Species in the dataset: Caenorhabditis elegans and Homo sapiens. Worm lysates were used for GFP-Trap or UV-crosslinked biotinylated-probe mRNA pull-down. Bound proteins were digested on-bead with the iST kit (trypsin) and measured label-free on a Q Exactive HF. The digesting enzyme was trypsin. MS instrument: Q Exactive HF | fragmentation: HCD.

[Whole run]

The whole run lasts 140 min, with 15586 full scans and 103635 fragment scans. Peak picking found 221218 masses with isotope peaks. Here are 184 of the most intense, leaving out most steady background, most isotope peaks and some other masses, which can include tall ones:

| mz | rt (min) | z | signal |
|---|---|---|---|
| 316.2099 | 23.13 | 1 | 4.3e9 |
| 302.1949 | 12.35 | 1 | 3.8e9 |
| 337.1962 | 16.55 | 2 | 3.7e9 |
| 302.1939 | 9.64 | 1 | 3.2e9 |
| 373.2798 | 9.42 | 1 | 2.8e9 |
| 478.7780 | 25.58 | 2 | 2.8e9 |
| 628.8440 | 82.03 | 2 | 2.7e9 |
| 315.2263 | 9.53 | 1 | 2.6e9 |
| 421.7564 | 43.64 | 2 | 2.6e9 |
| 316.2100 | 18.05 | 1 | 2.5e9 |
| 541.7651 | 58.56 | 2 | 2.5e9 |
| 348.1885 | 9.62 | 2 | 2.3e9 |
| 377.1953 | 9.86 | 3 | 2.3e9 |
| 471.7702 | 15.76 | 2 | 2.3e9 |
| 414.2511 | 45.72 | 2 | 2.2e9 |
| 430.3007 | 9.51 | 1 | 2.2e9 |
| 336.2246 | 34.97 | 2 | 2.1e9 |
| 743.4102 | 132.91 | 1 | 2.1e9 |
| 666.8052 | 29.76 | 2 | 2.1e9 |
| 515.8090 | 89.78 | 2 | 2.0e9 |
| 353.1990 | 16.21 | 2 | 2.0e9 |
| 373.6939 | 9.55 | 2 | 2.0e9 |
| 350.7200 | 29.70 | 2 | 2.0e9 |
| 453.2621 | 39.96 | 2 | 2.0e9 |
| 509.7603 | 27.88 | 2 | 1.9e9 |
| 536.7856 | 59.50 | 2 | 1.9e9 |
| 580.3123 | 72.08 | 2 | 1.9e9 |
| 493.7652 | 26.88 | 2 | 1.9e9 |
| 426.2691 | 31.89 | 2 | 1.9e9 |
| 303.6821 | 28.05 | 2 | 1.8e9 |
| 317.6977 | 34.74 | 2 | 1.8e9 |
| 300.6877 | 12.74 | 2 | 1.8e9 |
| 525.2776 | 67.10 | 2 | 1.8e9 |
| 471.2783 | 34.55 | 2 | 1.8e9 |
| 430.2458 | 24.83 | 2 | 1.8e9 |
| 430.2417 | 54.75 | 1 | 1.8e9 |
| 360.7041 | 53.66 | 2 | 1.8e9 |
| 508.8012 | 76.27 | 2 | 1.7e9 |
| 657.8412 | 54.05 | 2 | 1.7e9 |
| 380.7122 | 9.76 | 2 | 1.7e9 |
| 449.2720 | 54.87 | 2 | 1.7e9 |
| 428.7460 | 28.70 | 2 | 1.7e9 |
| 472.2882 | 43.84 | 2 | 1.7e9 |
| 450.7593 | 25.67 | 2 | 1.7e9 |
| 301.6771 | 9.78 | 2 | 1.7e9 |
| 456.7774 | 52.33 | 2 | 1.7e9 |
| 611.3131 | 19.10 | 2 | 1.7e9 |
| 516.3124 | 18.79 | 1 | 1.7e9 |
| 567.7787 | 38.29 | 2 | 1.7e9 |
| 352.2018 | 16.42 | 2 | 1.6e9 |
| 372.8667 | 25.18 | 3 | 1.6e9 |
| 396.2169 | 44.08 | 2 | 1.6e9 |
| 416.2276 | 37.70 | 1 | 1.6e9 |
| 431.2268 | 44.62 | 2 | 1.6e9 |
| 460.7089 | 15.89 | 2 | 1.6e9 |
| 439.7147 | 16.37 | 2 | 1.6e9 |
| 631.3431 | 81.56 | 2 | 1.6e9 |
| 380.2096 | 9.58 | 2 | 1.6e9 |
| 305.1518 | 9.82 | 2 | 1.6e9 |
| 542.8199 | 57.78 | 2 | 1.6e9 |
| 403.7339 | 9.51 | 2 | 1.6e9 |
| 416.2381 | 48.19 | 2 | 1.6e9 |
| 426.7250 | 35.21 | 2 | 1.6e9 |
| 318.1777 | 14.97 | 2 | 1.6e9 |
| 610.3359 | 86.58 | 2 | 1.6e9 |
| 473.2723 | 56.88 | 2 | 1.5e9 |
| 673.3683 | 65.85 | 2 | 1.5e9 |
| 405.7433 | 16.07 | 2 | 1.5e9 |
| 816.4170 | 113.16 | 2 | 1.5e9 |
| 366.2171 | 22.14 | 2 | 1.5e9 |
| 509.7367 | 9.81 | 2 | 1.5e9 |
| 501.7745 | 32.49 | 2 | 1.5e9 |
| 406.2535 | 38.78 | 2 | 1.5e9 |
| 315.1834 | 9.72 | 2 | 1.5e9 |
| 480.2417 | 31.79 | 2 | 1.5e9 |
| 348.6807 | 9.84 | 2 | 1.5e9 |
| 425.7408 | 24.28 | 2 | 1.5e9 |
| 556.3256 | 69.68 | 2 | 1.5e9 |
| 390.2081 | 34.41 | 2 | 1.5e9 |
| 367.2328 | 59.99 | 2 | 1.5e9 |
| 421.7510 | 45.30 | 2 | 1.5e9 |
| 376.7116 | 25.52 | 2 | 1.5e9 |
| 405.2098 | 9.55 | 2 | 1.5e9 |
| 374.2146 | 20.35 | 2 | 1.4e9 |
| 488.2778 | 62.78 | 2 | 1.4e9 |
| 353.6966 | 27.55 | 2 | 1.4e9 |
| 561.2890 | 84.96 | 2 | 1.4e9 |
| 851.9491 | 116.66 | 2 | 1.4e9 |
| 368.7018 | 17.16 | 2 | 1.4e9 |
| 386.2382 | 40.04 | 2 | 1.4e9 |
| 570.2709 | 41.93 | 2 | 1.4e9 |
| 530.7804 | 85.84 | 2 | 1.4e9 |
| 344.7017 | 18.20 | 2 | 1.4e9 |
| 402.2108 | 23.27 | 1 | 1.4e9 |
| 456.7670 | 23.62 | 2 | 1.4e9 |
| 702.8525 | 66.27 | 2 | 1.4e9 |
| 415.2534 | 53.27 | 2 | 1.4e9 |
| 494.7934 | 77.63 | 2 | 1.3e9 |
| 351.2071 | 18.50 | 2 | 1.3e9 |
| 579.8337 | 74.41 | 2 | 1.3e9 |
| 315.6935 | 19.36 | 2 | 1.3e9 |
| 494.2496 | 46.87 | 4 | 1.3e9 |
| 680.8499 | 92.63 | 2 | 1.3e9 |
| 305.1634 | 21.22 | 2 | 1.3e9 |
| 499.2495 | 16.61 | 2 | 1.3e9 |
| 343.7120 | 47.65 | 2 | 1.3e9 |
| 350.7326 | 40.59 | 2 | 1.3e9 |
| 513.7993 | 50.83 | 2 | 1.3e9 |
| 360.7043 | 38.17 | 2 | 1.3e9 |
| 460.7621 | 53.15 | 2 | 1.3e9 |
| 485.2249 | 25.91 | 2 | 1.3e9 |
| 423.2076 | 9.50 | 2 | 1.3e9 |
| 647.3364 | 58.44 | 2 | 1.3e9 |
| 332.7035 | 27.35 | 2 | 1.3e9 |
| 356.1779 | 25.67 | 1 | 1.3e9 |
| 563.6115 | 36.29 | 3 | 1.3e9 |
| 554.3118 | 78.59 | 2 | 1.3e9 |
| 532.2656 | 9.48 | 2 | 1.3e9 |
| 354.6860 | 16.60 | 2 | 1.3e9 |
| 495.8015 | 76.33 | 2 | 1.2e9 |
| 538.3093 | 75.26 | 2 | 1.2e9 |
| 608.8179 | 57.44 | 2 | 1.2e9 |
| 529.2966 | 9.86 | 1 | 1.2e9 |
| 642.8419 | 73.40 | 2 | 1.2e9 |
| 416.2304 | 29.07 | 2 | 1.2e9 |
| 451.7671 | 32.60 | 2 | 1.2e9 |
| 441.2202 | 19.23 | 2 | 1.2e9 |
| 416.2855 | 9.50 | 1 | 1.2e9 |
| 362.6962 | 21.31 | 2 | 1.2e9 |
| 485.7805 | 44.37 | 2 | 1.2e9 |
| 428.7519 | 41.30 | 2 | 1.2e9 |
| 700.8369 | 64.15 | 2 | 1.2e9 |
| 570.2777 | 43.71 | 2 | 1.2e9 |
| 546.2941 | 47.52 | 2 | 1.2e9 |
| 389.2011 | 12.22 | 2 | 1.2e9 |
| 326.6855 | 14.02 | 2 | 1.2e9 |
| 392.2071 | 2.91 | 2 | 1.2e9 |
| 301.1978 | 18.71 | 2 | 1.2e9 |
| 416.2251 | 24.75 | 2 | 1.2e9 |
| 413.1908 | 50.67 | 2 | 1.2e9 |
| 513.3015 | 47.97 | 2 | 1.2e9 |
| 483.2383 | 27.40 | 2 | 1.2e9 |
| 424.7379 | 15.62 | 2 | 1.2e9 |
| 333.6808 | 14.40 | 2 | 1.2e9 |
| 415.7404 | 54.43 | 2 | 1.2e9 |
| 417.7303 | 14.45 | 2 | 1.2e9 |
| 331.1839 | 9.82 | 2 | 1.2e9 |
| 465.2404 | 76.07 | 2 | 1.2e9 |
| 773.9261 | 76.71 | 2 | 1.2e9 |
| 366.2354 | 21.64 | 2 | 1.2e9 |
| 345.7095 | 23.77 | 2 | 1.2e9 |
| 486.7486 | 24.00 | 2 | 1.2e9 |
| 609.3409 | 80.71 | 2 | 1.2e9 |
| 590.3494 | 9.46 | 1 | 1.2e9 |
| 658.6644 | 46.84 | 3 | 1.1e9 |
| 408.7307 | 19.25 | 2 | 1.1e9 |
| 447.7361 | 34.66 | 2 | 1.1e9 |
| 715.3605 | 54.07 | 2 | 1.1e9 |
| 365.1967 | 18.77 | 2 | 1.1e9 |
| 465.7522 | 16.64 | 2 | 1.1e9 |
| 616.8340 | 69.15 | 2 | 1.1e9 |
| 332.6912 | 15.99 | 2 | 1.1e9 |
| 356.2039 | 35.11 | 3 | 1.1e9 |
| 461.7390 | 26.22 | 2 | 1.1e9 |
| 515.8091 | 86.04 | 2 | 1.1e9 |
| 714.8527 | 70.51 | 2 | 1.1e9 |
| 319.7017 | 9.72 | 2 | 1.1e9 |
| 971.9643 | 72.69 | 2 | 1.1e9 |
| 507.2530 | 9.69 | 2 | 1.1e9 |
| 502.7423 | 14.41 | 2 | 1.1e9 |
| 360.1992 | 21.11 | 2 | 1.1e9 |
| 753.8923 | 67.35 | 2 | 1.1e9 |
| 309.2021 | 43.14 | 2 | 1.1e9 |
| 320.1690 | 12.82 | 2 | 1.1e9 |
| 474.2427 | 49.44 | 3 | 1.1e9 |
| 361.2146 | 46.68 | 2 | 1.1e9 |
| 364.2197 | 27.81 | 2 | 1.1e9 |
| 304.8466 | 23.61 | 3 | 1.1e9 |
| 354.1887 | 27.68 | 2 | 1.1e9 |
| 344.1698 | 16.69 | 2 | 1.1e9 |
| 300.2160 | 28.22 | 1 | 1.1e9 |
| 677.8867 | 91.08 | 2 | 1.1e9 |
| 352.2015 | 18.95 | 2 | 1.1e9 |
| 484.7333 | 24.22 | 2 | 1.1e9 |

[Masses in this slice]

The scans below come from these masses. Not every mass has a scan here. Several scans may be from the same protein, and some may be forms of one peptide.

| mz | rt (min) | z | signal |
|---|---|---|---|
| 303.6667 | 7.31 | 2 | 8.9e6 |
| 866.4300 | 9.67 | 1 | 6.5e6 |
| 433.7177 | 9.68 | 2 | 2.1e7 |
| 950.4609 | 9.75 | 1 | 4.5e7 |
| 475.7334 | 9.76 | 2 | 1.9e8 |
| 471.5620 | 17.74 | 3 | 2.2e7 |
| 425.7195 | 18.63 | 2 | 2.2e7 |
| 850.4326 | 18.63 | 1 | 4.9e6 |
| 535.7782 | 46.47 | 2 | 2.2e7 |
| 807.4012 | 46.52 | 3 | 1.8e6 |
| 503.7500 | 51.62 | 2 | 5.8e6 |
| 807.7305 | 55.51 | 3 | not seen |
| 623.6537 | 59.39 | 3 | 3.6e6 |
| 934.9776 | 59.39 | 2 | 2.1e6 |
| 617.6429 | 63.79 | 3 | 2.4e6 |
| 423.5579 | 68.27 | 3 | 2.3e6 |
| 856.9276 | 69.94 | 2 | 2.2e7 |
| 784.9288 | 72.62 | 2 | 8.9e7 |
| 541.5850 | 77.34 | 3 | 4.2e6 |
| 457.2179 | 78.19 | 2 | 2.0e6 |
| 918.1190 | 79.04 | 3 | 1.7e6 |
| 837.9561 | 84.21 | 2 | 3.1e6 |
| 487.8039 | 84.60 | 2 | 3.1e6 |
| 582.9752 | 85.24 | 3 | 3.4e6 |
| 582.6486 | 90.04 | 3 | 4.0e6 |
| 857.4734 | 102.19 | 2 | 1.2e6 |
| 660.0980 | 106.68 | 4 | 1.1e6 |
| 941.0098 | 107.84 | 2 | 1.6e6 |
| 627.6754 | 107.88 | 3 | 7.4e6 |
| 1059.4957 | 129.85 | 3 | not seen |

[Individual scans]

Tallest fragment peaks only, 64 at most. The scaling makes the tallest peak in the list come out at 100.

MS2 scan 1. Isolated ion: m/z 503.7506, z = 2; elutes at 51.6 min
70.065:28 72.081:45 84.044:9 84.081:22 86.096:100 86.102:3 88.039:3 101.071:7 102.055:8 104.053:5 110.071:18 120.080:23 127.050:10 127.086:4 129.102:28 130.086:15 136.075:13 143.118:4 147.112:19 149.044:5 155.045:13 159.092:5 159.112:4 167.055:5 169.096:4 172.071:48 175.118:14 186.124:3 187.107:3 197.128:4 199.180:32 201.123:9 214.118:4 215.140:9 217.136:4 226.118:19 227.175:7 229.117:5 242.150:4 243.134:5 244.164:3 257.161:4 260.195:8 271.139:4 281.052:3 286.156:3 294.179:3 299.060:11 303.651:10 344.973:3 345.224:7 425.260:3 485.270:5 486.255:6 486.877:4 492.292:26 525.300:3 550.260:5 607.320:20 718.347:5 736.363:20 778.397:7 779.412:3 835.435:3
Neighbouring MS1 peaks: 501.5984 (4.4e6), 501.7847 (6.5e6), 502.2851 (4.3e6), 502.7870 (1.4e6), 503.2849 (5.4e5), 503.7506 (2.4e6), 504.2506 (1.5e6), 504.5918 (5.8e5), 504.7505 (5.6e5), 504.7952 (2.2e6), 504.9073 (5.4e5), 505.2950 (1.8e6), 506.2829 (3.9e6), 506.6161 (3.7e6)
Possible sequences:
1. GNVEDFGLR (prob. 0.99)
Source protein: Mitoguardin 1 (MIGA1, Q8NAN2, Homo sapiens)
Fragment ions: 72.081: immonium V; 84.044: immonium E-H2O; 86.096: immonium L/I; 88.039: immonium D; 102.055: immonium E; 120.080: immonium F; 155.045: b2-NH3; 172.071: b2; 175.118: y1; 186.124: NV-CO internal; 201.123: VE-CO internal; 214.118: NV internal; 229.117: VE internal; 271.139: b3; 345.224: y3; 492.292: y4; 607.320: y5; 718.347: y6-H2O; 736.363: y6; 835.435: y7

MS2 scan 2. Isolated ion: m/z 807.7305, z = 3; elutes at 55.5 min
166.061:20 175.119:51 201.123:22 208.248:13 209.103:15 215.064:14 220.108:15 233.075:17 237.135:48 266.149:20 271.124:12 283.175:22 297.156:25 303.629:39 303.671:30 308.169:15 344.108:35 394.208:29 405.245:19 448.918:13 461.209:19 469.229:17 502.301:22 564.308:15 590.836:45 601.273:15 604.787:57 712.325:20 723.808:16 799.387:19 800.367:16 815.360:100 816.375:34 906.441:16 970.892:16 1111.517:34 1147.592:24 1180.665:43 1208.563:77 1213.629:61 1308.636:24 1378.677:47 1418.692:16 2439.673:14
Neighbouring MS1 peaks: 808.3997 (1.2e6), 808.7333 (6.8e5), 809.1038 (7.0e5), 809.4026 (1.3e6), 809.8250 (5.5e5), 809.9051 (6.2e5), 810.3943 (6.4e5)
Possible sequences:
1. GPK(cm)GEGAGPPPPLPPAQPGAEGGGDR (prob. 0.25)
Source protein: ATPase family AAA domain-containing protein 3A (ATAD3A, Q9NVI7, Homo sapiens) (or a close relative), if the peptide is right
Fragment ions: 175.119: y1; 266.149: PPA internal; 297.156: PAQ internal; 394.208: PPAQ internal; 461.209: y5; 502.301: PPPPL internal; 604.787: y13²⁺; 712.325: b8; 815.360: y9; 906.441: b10; 1111.517: y12; 1208.563: y13; 1213.629: b13; 1418.692: y15

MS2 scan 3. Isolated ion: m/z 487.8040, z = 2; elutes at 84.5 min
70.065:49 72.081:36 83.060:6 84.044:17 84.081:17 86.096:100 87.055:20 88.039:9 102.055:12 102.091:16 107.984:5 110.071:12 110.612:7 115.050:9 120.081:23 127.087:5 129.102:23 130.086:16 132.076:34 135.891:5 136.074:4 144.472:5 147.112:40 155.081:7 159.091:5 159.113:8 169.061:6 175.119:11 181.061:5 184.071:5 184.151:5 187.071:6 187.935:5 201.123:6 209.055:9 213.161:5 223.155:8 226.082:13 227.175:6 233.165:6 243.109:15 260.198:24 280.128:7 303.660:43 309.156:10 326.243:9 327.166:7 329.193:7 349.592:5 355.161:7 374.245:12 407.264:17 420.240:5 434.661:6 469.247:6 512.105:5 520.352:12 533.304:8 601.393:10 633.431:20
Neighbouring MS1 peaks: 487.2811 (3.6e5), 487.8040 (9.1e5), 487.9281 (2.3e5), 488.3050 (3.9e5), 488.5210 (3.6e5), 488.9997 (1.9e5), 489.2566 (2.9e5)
Possible sequences:
1. NQVLLFLK (prob. 0.99)
Source protein: Mitoguardin 1 (MIGA1, Q8NAN2, Homo sapiens)
Fragment ions: 72.081: immonium V; 84.044: immonium Q-NH3; 84.081: immonium K-NH3; 86.096: immonium L/I; 87.055: a1; 120.081: immonium F; 129.102: y1-H2O; 130.086: y1-NH3; 147.112: y1; 213.161: VL internal; 226.082: b2-NH3; 227.175: LL internal; 243.109: b2; 260.198: y2; 326.243: VLL internal; 374.245: LLF internal; 407.264: y3; 520.352: y4; 633.431: y5

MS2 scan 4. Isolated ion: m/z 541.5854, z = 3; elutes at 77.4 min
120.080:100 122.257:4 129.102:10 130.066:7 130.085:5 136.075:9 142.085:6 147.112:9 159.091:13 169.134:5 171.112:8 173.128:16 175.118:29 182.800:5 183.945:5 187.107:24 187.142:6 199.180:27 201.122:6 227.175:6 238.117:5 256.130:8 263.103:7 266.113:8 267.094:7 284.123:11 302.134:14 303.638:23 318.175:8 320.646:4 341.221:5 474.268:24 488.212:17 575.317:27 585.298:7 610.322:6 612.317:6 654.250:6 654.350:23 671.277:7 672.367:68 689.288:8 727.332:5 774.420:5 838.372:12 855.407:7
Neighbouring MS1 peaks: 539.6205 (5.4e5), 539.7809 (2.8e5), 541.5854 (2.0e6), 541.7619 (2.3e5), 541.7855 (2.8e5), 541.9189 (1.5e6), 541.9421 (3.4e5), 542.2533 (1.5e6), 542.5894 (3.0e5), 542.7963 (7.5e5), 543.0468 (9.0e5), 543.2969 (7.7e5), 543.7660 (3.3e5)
Possible sequences:
1. DK(cm)WSNFDPTGLER (prob. 0.75)
Source protein: ATPase family AAA domain-containing protein 3A (ATAD3A, Q9NVI7, Homo sapiens) (or a close relative), if the peptide is right
Fragment ions: 120.080: immonium F; 159.091: immonium W; 171.112: GL internal; 175.118: y1; 238.117: PTG-H2O internal; 256.130: PTG internal; 263.103: FD internal; 284.123: b2-H2O; 302.134: b2; 474.268: y4; 488.212: b3; 575.317: y5; 654.350: y6-H2O; 671.277: b5-H2O; 672.367: y6; 689.288: b5

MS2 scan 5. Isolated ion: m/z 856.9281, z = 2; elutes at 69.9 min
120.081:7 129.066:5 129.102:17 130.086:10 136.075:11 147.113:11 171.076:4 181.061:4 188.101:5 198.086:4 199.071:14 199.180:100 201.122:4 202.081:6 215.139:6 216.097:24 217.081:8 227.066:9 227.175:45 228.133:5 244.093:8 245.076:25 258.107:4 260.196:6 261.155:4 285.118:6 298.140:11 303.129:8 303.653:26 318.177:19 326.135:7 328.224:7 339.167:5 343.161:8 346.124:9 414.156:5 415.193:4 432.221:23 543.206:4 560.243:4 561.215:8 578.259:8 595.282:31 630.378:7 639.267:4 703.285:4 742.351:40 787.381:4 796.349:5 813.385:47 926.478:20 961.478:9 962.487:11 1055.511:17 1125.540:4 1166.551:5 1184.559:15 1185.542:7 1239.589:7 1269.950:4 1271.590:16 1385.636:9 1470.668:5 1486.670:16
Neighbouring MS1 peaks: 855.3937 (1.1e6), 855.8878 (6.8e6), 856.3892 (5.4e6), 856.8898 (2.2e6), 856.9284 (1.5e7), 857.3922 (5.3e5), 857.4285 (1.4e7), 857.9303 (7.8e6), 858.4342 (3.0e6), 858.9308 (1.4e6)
Possible sequences:
1. LITNSEEIAFYNGNK (prob. 0.99)
Source protein: ATP-binding cassette sub-family D member 3 (ABCD3, P28288, Homo sapiens)
Fragment ions: 120.081: immonium F; 129.102: y1-H2O; 130.086: y1-NH3; 136.075: immonium Y; 147.113: y1; 188.101: TN-CO internal; 198.086: TN-H2O internal; 199.071: SE-H2O internal; 199.180: a2; 202.081: NS internal; 215.139: IT internal; 216.097: TN internal; 217.081: SE internal; 227.175: b2; 261.155: y2; 285.118: TNS-H2O internal; 303.129: TNS internal; 318.177: y3; 328.224: b3; 346.124: SEE internal; 415.193: y4-NH3; 432.221: y4; 578.259: y5-NH3; 595.282: y5; 742.351: y6; 787.381: b7; 813.385: y7; 926.478: y8; 1055.511: y9; 1166.551: y10-H2O; 1184.559: y10; 1271.590: y11; 1385.636: y12; 1486.670: y13

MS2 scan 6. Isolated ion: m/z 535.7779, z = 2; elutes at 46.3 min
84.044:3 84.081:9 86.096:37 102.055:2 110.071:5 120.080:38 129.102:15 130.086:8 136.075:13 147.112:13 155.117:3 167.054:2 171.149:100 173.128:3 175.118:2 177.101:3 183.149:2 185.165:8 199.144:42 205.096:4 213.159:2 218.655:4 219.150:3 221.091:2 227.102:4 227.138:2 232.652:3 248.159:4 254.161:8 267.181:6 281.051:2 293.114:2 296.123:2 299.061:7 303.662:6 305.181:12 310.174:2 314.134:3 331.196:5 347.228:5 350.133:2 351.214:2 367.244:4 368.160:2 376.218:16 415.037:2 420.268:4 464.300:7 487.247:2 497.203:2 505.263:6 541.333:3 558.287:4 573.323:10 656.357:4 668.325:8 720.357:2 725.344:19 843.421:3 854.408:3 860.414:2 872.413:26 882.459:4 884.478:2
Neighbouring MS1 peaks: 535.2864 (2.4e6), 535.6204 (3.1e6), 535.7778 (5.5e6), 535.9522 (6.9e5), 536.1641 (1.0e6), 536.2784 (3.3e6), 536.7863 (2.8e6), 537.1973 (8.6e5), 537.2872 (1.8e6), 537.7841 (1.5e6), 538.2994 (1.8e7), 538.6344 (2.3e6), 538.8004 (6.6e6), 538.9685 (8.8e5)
Possible sequences:
1. VVFGYEAGTK (prob. 0.99)
Source protein: Complex I assembly factor TMEM126B, mitochondrial (TMEM126B, Q8IUX1, Homo sapiens)
Fragment ions: 84.044: immonium E-H2O; 84.081: immonium K-NH3; 102.055: immonium E; 120.080: immonium F; 129.102: y1-H2O; 130.086: y1-NH3; 136.075: immonium Y; 147.112: y1; 171.149: a2; 177.101: FG-CO internal; 199.144: b2; 205.096: FG internal; 221.091: GY internal; 248.159: y2; 293.114: YE internal; 305.181: y3; 350.133: GYE internal; 368.160: FGY internal; 376.218: y4; 487.247: y5-H2O; 497.203: FGYE internal; 505.263: y5; 668.325: y6; 725.344: y7; 854.408: y8-H2O; 872.413: y8

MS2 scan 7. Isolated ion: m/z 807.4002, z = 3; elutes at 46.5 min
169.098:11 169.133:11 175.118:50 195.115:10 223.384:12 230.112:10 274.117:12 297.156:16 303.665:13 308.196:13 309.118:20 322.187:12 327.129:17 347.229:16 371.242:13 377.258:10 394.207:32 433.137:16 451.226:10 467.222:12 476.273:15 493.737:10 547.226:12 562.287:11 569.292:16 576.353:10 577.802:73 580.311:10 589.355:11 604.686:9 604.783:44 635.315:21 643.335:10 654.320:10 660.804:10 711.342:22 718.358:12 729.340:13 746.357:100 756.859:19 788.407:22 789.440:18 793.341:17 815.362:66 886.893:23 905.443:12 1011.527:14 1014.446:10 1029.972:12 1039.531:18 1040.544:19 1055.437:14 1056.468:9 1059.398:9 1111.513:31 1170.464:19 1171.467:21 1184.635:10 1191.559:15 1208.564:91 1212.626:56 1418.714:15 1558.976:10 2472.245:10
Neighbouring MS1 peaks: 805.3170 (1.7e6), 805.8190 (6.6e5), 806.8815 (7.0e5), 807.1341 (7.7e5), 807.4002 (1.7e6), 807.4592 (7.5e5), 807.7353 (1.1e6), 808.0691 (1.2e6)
Possible sequences:
1. GPK(cam)GEGAGPPPPLPPAQPGAEGGGDR (prob. 0.35)
Source protein: ATPase family AAA domain-containing protein 3A (ATAD3A, Q9NVI7, Homo sapiens) (or a close relative), if the peptide is right
Fragment ions: 175.118: y1; 297.156: PAQ internal; 308.196: PPL internal; 322.187: b3-H2O; 394.207: PPAQ internal; 451.226: PAQPG internal; 604.783: y13²⁺; 654.320: b7; 711.342: b8; 815.362: y9; 905.443: b10; 1014.446: y11; 1111.513: y12; 1184.635: a13; 1208.564: y13; 1212.626: b13; 1418.714: y15

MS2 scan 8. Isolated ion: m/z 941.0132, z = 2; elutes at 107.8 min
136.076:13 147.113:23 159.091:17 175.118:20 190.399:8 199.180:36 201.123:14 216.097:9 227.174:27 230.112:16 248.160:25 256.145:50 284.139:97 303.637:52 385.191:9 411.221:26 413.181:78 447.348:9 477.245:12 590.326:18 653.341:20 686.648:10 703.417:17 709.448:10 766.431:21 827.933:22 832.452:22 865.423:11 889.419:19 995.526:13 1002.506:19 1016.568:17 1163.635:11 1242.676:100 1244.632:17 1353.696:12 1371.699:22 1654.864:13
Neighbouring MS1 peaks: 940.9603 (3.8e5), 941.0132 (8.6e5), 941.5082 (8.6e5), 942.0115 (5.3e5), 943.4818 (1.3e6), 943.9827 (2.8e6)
Possible sequences:
1. ILPWEPEHLILEYTK (prob. 0.99)
Source protein: Mitoguardin 1 (MIGA1, Q8NAN2, Homo sapiens)
Fragment ions: 136.076: immonium Y; 147.113: y1; 159.091: immonium W; 199.180: a2; 227.174: b2; 248.160: y2; 256.145: PW-CO internal; 284.139: PW internal; 411.221: y3; 413.181: PWE internal; 477.245: PEHL internal; 590.326: PEHLI internal; 653.341: y5; 766.431: y6; 827.933: y13²⁺; 1002.506: b8; 1016.568: y8; 1242.676: y10; 1353.696: y11-H2O; 1371.699: y11; 1654.864: y13

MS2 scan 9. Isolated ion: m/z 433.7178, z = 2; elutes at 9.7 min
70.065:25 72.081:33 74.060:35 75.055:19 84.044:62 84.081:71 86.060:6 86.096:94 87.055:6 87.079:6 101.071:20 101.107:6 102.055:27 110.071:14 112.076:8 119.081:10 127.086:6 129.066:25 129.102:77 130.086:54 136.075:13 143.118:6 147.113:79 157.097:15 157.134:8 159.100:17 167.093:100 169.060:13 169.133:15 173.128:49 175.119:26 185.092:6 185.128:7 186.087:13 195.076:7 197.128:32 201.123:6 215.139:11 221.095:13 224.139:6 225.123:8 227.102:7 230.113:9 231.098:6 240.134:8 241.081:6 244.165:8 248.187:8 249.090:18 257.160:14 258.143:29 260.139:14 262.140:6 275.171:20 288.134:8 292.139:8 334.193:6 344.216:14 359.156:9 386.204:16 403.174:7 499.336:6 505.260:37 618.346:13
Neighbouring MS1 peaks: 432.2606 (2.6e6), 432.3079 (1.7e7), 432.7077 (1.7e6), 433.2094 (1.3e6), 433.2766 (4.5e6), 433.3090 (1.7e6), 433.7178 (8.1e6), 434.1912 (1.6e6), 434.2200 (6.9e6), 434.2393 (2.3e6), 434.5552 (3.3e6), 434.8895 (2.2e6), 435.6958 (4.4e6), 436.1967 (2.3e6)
Possible sequences:
1. M(ox)TITEQK (prob. 0.99)
Source protein: ATP-binding cassette sub-family D member 3 (ABCD3, P28288, Homo sapiens)
Fragment ions: 74.060: immonium T; 84.044: immonium E-H2O; 84.081: immonium K-NH3; 86.096: immonium L/I; 101.071: immonium Q; 101.107: immonium K; 102.055: immonium E; 129.102: y1-H2O; 130.086: y1-NH3; 147.113: y1; 185.092: b2-CH4SO; 221.095: a2; 249.090: b2; 257.160: y2-H2O; 258.143: y2-NH3; 275.171: y2; 359.156: TEQ internal; 386.204: y3-H2O; 505.260: y4; 618.346: y5

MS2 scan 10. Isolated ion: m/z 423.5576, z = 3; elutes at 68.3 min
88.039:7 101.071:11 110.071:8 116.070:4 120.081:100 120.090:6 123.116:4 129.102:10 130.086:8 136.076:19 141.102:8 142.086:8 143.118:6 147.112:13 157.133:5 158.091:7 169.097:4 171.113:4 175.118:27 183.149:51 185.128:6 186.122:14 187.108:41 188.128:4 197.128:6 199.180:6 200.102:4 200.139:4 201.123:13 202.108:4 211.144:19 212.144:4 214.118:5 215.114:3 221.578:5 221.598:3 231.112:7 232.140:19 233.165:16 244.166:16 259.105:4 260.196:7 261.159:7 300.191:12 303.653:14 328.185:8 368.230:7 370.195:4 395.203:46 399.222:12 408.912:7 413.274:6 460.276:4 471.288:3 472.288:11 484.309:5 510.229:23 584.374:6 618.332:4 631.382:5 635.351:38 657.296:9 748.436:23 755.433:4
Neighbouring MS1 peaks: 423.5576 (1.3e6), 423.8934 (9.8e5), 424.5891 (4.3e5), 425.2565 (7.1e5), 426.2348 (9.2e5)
Possible sequences:
1. LK(cm)LAQFDYGR (prob. 0.75)
Source protein: ATPase family AAA domain-containing protein 3A (ATAD3A, Q9NVI7, Homo sapiens) (or a close relative), if the peptide is right
Fragment ions: 88.039: immonium D; 101.071: immonium Q; 120.081: immonium F; 136.076: immonium Y; 142.086: b2-NH3²⁺; 158.091: y1-NH3; 175.118: y1; 215.114: y2-NH3; 232.140: y2; 300.191: b2; 395.203: y3; 413.274: b3; 484.309: b4; 510.229: y4; 657.296: y5

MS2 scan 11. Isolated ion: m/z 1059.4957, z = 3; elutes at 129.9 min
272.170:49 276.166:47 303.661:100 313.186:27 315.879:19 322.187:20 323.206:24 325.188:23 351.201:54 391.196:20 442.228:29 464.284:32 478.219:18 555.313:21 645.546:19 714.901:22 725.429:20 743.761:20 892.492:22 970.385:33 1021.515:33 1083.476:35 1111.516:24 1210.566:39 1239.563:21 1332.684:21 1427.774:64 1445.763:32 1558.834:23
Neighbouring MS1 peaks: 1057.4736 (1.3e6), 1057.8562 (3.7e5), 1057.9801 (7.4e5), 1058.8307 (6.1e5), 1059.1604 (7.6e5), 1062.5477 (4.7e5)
Possible sequences:
1. EIAQLAVSWQATAYASEDGVLTEAM(ox)MDTR selected as M+3 (prob. 0.60)
2. EIAQLAVSWQATAYASEDGVLTEAMM(ox)DTR selected as M+3 (prob. 0.25)
Source protein: ATPase family AAA domain-containing protein 3A (ATAD3A, Q9NVI7, Homo sapiens)
Fragment ions under the best match: 276.166: y2; 313.186: IAQ internal; 391.196: y3; 442.228: b4; 555.313: b5; 725.429: b7; 970.385: y8; 1083.476: y9; 1239.563: y11

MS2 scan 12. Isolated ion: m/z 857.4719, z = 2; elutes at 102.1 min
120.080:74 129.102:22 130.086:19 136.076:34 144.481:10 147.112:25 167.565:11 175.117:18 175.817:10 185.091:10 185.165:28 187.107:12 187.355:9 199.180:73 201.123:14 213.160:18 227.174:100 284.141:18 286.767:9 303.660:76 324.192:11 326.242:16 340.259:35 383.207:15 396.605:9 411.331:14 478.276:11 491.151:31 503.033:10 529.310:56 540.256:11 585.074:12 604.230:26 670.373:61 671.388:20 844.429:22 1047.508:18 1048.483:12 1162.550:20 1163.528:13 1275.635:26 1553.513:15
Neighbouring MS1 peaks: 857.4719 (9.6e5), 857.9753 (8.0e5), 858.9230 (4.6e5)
Possible sequences:
1. LIIVLDSENSTPWVK (prob. 0.99)
Source protein: Transmembrane protein 168 (TMEM168, Q9H0V1, Homo sapiens)
Fragment ions: 129.102: y1-H2O; 130.086: y1-NH3; 147.112: y1; 199.180: a2; 227.174: b2; 326.242: IIV internal; 340.259: b3; 383.207: PWV internal; 529.310: y4; 1047.508: y9; 1162.550: y10; 1275.635: y11

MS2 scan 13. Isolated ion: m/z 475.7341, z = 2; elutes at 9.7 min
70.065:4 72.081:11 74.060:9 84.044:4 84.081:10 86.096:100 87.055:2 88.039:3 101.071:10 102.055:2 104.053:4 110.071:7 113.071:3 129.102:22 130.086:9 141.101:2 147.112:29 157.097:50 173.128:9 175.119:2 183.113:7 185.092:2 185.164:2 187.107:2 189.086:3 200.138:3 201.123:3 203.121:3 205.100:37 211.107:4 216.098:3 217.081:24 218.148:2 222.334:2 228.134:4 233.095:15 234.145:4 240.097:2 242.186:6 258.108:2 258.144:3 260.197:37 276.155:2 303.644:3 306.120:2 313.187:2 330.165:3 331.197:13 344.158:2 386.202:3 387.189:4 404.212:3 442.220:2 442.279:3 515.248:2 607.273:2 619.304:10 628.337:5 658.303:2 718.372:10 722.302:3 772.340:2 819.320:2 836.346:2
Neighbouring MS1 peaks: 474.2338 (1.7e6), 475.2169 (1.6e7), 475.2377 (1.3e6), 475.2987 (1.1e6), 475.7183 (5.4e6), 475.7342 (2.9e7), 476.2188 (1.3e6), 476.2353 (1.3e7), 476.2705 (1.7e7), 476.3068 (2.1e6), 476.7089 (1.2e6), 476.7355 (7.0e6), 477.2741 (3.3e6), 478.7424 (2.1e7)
Possible sequences:
1. TMVSQQEK (prob. 0.99)
Source protein: ATP-binding cassette sub-family D member 3 (ABCD3, P28288, Homo sapiens)
Fragment ions: 72.081: immonium V; 74.060: a1; 84.044: immonium E-H2O; 84.081: immonium K-NH3; 101.071: immonium Q; 102.055: immonium E; 104.053: immonium M; 129.102: y1-H2O; 130.086: y1-NH3; 147.112: y1; 205.100: a2; 233.095: b2; 258.144: y2-H2O; 276.155: y2; 344.158: SQQ internal; 386.202: y3-H2O; 387.189: y3-NH3; 404.212: y3; 515.248: y4-NH3; 619.304: y5; 718.372: y6

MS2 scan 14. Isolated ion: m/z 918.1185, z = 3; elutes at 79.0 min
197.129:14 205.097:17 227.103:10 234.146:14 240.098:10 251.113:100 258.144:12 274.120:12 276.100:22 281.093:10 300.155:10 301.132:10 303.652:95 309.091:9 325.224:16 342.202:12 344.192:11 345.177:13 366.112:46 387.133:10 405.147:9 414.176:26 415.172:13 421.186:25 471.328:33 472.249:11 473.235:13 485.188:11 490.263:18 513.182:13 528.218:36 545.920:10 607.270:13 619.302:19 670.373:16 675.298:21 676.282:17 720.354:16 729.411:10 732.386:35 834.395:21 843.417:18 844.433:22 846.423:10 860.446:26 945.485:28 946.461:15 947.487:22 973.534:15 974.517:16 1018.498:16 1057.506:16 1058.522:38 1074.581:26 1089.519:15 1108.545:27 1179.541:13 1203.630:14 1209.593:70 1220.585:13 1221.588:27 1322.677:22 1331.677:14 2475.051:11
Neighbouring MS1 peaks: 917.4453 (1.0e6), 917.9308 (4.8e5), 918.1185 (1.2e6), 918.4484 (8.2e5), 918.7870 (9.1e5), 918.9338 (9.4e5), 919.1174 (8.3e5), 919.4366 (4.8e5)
Possible sequences:
1. YAK(cm)DALNLAQM(ox)QEQTLQLEQQSK (prob. 0.70)
Source protein: ATPase family AAA domain-containing protein 3A (ATAD3A, Q9NVI7, Homo sapiens), if the peptide is right
Fragment ions: 234.146: y2; 300.155: DAL internal; 344.192: y3-H2O; 345.177: y3-NH3; 472.249: y4-H2O; 473.235: y4-NH3; 490.263: y4; 607.270: b5; 619.302: y5; 720.354: b6; 732.386: y6; 834.395: b7; 843.417: y7-NH3; 860.446: y7; 947.487: b8; 973.534: y8; 1058.522: b18-H2O²⁺; 1074.581: y9; 1331.677: y11

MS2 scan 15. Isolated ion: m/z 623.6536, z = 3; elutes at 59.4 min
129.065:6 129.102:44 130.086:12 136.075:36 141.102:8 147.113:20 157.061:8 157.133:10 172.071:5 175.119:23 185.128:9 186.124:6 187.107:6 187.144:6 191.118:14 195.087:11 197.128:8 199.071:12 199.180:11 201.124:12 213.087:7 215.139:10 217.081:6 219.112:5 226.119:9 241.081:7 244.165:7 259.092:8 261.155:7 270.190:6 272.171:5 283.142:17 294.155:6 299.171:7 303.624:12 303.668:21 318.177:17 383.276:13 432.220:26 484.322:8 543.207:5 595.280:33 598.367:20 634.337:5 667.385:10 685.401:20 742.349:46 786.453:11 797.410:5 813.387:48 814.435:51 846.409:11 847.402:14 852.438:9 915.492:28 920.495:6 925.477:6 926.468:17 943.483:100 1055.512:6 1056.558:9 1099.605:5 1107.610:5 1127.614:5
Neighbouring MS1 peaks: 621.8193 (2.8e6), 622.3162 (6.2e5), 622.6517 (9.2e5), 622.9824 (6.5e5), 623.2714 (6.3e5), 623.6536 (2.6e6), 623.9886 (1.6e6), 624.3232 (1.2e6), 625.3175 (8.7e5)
Against scan 5, this peptide measures about 156.10 Da heavier. Shared peaks include scan 5's y2, y3, y4, y5, y6, y7, y8 and y9. Moved by the same mass: that scan's b2 to 383.276 (b3 here), b3 to 484.322 (b4 here), b7 to 943.483 (b8 here).
Possible sequences:
1. RLITNSEEIAFYNGNK (prob. 0.99)
Source protein: ATP-binding cassette sub-family D member 3 (ABCD3, P28288, Homo sapiens)
Fragment ions: 129.102: y1-H2O; 130.086: y1-NH3; 136.075: immonium Y; 147.113: y1; 157.133: IA-CO internal; 172.071: NG internal; 185.128: IA internal; 187.144: IT-CO internal; 191.118: AF-CO internal; 197.128: IT-H2O internal; 199.071: SE-H2O internal; 215.139: IT internal; 217.081: SE internal; 219.112: AF internal; 241.081: EE-H2O internal; 259.092: EE internal; 261.155: y2; 270.190: b2; 318.177: y3; 383.276: b3; 432.220: y4; 484.322: b4; 595.280: y5; 598.367: b5; 667.385: b6-H2O; 685.401: b6; 742.349: y6; 797.410: b7-NH3; 813.387: y7; 814.435: b7; 915.492: a8; 925.477: b8-H2O; 926.468: y8; 943.483: b8; 1055.512: y9; 1056.558: b9; 1099.605: a10; 1127.614: b10

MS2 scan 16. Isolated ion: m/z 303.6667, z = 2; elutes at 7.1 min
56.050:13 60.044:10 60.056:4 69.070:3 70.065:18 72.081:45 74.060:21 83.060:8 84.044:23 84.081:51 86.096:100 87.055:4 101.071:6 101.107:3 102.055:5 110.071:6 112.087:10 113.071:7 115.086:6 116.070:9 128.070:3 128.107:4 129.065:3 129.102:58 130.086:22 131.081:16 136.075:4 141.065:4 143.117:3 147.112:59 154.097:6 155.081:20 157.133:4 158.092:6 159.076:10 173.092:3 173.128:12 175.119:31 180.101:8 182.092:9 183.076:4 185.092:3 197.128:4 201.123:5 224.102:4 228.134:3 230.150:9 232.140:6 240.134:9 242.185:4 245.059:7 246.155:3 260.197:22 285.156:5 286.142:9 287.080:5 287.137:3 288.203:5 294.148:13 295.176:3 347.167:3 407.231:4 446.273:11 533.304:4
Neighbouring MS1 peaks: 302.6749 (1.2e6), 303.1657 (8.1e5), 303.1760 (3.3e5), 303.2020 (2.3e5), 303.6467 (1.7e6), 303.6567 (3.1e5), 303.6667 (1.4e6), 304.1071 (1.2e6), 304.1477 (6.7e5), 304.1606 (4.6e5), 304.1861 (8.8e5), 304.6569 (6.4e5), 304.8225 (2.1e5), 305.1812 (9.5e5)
Possible sequences: unknown

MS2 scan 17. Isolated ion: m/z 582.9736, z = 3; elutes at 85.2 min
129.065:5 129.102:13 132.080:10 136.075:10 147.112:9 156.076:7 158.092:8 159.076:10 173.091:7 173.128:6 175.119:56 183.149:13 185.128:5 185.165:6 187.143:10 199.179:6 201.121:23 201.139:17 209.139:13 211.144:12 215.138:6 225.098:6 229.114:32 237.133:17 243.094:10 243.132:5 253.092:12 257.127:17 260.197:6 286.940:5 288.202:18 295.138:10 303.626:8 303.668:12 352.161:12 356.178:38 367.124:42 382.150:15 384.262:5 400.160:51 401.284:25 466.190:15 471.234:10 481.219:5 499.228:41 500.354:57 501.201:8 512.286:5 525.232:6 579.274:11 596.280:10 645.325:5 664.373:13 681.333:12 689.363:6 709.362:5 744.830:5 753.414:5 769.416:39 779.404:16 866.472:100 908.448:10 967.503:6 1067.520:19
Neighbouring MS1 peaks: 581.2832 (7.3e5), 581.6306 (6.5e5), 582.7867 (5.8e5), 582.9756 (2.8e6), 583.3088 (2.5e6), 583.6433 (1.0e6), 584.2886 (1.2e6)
Possible sequences:
1. FDHVPLATPN(-nh3)GDVLIR (prob. 0.70)
Source protein: ATP-binding cassette sub-family D member 3 (ABCD3, P28288, Homo sapiens), if the peptide is right
Fragment ions: 158.092: y1-NH3; 173.091: AT internal; 175.119: y1; 183.149: PL-CO internal; 185.128: LA internal; 209.139: HV-CO internal; 211.144: PL internal; 225.098: DH-CO internal; 237.133: HV internal; 253.092: DH internal; 288.202: y2; 352.161: DHV internal; 367.124: PN(-nh3)GD internal; 382.150: b3-H2O; 384.262: y3-NH3; 400.160: b3; 401.284: y3; 466.190: PN(-nh3)GDV internal; 471.234: a4; 481.219: b4-H2O; 499.228: b4; 500.354: y4; 579.274: PN(-nh3)GDVL internal; 596.280: b5; 709.362: b6; 769.416: y7; 866.472: y8

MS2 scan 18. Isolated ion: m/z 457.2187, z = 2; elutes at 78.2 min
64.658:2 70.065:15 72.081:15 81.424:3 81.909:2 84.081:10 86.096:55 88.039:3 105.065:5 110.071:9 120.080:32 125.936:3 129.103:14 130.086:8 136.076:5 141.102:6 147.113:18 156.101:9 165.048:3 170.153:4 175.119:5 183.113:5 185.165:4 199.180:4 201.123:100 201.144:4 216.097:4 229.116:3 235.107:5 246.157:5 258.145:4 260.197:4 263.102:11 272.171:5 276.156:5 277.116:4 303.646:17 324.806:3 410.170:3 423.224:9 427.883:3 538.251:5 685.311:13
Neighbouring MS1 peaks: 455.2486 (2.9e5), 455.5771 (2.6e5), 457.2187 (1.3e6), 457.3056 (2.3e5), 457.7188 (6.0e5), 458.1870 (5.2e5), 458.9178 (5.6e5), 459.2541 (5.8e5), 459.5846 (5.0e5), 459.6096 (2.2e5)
Possible sequences:
1. DIFDFEK (prob. 0.99)
Source protein: Mitoguardin 1 (MIGA1, Q8NAN2, Homo sapiens)
Fragment ions: 84.081: immonium K-NH3; 86.096: immonium L/I; 88.039: a1; 120.080: immonium F; 129.103: y1-H2O; 130.086: y1-NH3; 147.113: y1; 201.123: a2; 229.116: b2; 235.107: FD-CO internal; 258.145: y2-H2O; 263.102: FD internal; 276.156: y2; 277.116: FE internal; 410.170: FDF internal; 423.224: y3; 538.251: y4; 685.311: y5

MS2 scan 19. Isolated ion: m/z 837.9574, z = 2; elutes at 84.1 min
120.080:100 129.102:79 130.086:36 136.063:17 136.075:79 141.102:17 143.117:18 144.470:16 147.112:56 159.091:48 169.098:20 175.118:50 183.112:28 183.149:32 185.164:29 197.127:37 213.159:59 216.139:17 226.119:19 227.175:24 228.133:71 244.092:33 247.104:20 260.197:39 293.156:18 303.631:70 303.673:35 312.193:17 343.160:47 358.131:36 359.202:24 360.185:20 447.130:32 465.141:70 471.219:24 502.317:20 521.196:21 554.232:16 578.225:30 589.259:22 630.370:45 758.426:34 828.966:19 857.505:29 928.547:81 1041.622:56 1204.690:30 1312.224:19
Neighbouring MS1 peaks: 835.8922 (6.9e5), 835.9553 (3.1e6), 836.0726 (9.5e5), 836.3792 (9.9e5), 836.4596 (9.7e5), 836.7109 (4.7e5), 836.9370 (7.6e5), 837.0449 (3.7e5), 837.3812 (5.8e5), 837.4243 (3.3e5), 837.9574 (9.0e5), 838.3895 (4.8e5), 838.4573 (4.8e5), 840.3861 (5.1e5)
Possible sequences:
1. INDQYIAVQGAELIK (prob. 0.99)
Source protein: Transmembrane protein 168 (TMEM168, Q9H0V1, Homo sapiens)
Fragment ions: 129.102: y1-H2O; 130.086: y1-NH3; 136.075: immonium Y; 147.112: y1; 228.133: b2; 260.197: y2; 343.160: b3; 471.219: b4; 502.317: y4; 521.196: NDQY internal; 630.370: y6; 758.426: y7; 857.505: y8; 928.547: y9; 1041.622: y10; 1204.690: y11

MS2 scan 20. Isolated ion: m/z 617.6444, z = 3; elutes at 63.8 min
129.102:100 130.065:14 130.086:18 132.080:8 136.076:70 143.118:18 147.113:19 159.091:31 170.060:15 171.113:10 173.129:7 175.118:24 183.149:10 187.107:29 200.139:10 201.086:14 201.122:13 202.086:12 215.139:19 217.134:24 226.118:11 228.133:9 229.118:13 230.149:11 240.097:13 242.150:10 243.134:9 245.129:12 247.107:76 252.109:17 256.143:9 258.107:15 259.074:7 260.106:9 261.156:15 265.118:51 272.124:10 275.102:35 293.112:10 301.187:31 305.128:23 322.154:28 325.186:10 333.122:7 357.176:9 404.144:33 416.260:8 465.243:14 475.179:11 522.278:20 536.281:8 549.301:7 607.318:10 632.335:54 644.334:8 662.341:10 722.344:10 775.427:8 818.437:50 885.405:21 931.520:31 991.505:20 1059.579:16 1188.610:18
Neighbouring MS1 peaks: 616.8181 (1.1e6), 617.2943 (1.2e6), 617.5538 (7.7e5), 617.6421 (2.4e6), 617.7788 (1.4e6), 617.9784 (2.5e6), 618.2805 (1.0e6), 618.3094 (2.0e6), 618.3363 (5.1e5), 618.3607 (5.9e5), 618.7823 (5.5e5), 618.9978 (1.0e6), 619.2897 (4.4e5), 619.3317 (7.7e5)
Possible sequences:
1. EYEAAVEQLK(cm)SEQIR (prob. 0.75)
Source protein: ATPase family AAA domain-containing protein 3A (ATAD3A, Q9NVI7, Homo sapiens) (or a close relative), if the peptide is right
Fragment ions: 136.076: immonium Y; 175.118: y1; 242.150: AAV internal; 265.118: a2; 272.124: EAA internal; 275.102: b2-H2O; 293.112: b2; 357.176: VEQ internal; 404.144: b3-H2O; 416.260: y3; 475.179: b4-H2O; 632.335: y5; 818.437: y6; 931.520: y7; 1059.579: y8; 1188.610: y9

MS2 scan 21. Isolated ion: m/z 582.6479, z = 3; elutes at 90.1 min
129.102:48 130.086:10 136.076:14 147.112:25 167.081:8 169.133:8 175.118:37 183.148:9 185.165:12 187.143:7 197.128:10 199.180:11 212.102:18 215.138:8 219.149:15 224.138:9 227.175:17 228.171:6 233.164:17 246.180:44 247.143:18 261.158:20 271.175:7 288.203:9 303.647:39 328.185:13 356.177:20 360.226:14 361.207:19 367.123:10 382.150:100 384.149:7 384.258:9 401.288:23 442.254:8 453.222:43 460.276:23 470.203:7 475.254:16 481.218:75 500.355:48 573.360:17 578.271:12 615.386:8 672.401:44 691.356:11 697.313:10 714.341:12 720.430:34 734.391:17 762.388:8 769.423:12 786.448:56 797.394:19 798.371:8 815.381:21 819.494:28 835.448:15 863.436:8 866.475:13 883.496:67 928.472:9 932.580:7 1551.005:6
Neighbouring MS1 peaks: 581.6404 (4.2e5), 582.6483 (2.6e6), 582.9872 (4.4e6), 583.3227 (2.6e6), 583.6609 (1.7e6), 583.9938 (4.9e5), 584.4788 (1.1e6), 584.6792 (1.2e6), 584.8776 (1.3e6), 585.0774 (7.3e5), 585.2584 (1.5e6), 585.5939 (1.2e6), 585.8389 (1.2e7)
Possible sequences:
1. FD(-h2o)HVPLATPNGDVLIR (prob. 0.85)
Source protein: ATP-binding cassette sub-family D member 3 (ABCD3, P28288, Homo sapiens)
Fragment ions: 169.133: VP-CO internal; 175.118: y1; 197.128: VP internal; 199.180: LI-CO internal; 212.102: PN internal; 227.175: LI internal; 271.175: y2-NH3; 288.203: y2; 328.185: DVL internal; 382.150: b3; 384.149: PNGD internal; 384.258: y3-NH3; 401.288: y3; 442.254: y8²⁺; 453.222: a4; 481.218: b4; 500.355: y4; 578.271: b5; 615.386: y5; 672.401: y6; 691.356: b6; 762.388: b7; 769.423: y7-NH3; 786.448: y7; 835.448: a8; 863.436: b8; 866.475: y8-NH3; 883.496: y8

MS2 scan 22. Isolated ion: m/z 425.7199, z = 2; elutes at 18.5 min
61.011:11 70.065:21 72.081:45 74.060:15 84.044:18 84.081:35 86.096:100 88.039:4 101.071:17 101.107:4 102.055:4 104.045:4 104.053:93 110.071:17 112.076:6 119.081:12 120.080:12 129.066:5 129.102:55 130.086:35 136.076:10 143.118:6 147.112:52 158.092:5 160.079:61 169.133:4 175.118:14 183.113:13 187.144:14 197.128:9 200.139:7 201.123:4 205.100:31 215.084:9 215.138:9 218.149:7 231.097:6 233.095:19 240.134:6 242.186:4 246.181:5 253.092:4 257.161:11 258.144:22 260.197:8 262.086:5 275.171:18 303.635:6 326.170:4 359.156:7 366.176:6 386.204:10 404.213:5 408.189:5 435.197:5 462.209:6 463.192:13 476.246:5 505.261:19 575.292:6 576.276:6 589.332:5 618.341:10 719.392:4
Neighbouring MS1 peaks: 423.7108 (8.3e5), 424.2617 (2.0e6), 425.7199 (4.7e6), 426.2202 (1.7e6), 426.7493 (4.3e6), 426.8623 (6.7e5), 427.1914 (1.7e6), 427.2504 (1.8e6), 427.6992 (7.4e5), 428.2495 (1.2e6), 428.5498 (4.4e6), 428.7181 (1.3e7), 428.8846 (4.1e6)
Compared with scan 9, the neutral mass is about 16.00 Da lighter. Recurring here: that scan's y1, y2, y4 and y5. Shifted by that mass: that scan's b2 to 233.095.
Possible sequences:
1. MTITEQK (prob. 0.99)
Source protein: ATP-binding cassette sub-family D member 3 (ABCD3, P28288, Homo sapiens)
Fragment ions: 74.060: immonium T; 84.044: immonium E-H2O; 84.081: immonium K-NH3; 86.096: immonium L/I; 101.071: immonium Q; 101.107: immonium K; 102.055: immonium E; 104.053: immonium M; 129.102: y1-H2O; 130.086: y1-NH3; 147.112: y1; 187.144: TI-CO internal; 197.128: TI-H2O internal; 205.100: a2; 215.084: b2-H2O; 215.138: TI internal; 231.097: TE internal; 233.095: b2; 257.161: y2-H2O; 258.144: y2-NH3; 275.171: y2; 359.156: TEQ internal; 386.204: y3-H2O; 404.213: y3; 505.261: y4; 618.341: y5; 719.392: y6

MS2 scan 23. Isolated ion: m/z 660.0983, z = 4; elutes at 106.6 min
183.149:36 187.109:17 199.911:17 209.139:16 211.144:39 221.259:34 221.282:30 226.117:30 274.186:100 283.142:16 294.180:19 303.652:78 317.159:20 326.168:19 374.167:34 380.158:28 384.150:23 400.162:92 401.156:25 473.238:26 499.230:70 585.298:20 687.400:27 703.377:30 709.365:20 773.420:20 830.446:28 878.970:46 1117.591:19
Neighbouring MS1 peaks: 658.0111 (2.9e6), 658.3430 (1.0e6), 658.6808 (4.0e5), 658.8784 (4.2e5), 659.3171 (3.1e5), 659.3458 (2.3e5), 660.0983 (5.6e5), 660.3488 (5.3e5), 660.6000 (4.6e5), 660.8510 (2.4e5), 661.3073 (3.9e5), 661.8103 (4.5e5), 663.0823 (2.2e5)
Possible sequences:
1. FDHVPLATPNGDVLIRDLNFEVR (prob. 0.90)
Source protein: ATP-binding cassette sub-family D member 3 (ABCD3, P28288, Homo sapiens)
Fragment ions: 183.149: PL-CO internal; 211.144: PL internal; 274.186: y2; 384.150: PNGD internal; 400.162: b3; 499.230: b4; 687.400: y11²⁺; 709.365: b6; 773.420: y13²⁺; 830.446: y14²⁺; 878.970: y15²⁺

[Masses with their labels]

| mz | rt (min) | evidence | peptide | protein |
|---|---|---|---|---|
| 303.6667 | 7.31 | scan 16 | no label | - |
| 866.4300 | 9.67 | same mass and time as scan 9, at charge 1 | M(ox)TITEQK | ABCD3 |
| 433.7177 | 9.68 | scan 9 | M(ox)TITEQK | ABCD3 |
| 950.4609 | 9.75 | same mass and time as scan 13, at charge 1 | TMVSQQEK | ABCD3 |
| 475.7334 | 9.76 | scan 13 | TMVSQQEK | ABCD3 |
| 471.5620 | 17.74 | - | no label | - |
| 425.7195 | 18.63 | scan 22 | MTITEQK | ABCD3 |
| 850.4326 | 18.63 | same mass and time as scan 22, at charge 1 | MTITEQK | ABCD3 |
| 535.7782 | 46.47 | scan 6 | VVFGYEAGTK | TMEM126B |
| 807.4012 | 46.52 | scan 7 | GPK(cam)GEGAGPPPPLPPAQPGAEGGGDR (only a guess) | ATAD3A (or a close relative), if the peptide is right |
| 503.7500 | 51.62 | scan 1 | GNVEDFGLR | MIGA1 |
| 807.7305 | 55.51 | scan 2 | GPK(cm)GEGAGPPPPLPPAQPGAEGGGDR (only a guess) | ATAD3A (or a close relative), if the peptide is right |
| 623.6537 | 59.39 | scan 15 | RLITNSEEIAFYNGNK | ABCD3 |
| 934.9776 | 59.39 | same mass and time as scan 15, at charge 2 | RLITNSEEIAFYNGNK | ABCD3 |
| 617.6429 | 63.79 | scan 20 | EYEAAVEQLK(cm)SEQIR (uncertain) | ATAD3A (or a close relative), if the peptide is right |
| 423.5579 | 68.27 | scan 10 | LK(cm)LAQFDYGR (uncertain) | ATAD3A (or a close relative), if the peptide is right |
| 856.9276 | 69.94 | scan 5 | LITNSEEIAFYNGNK | ABCD3 |
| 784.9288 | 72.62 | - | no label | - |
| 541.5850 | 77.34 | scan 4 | DK(cm)WSNFDPTGLER (uncertain) | ATAD3A (or a close relative), if the peptide is right |
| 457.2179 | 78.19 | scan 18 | DIFDFEK | MIGA1 |
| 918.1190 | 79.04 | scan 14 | YAK(cm)DALNLAQM(ox)QEQTLQLEQQSK (uncertain) | ATAD3A, if the peptide is right |
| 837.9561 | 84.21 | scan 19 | INDQYIAVQGAELIK | TMEM168 |
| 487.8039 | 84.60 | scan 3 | NQVLLFLK | MIGA1 |
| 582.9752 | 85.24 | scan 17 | FDHVPLATPN(-nh3)GDVLIR (uncertain) | ABCD3, if the peptide is right |
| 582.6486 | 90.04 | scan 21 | FD(-h2o)HVPLATPNGDVLIR | ABCD3 |
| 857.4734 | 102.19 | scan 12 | LIIVLDSENSTPWVK | TMEM168 |
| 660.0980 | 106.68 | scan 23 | FDHVPLATPNGDVLIRDLNFEVR | ABCD3 |
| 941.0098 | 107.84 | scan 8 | ILPWEPEHLILEYTK | MIGA1 |
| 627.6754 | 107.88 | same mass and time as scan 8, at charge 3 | ILPWEPEHLILEYTK | MIGA1 |
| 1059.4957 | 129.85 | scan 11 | EIAQLAVSWQATAYASEDGVLTEAM(ox)MDTR selected as M+3 (site uncertain) | ATAD3A |

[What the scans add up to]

- Scans 1, 3, 8 and 18: 4 peptides of Mitoguardin 1 (MIGA1, Q8NAN2, Homo sapiens). These scans cover residues 104-118, 308-316 and 561-575 of its 632 residues.
- Scans 5, 9, 13, 15, 21, 22 and 23: 6 peptides of ATP-binding cassette sub-family D member 3 (ABCD3, P28288, Homo sapiens). These scans cover residues 254-260, 271-286, 409-416 and 442-464 of its 659 residues. Scan 17 may belong here too.
- Scans 12 and 19: 2 peptides of Transmembrane protein 168 (TMEM168, Q9H0V1, Homo sapiens). These scans cover residues 540-554 and 559-573 of its 697 residues.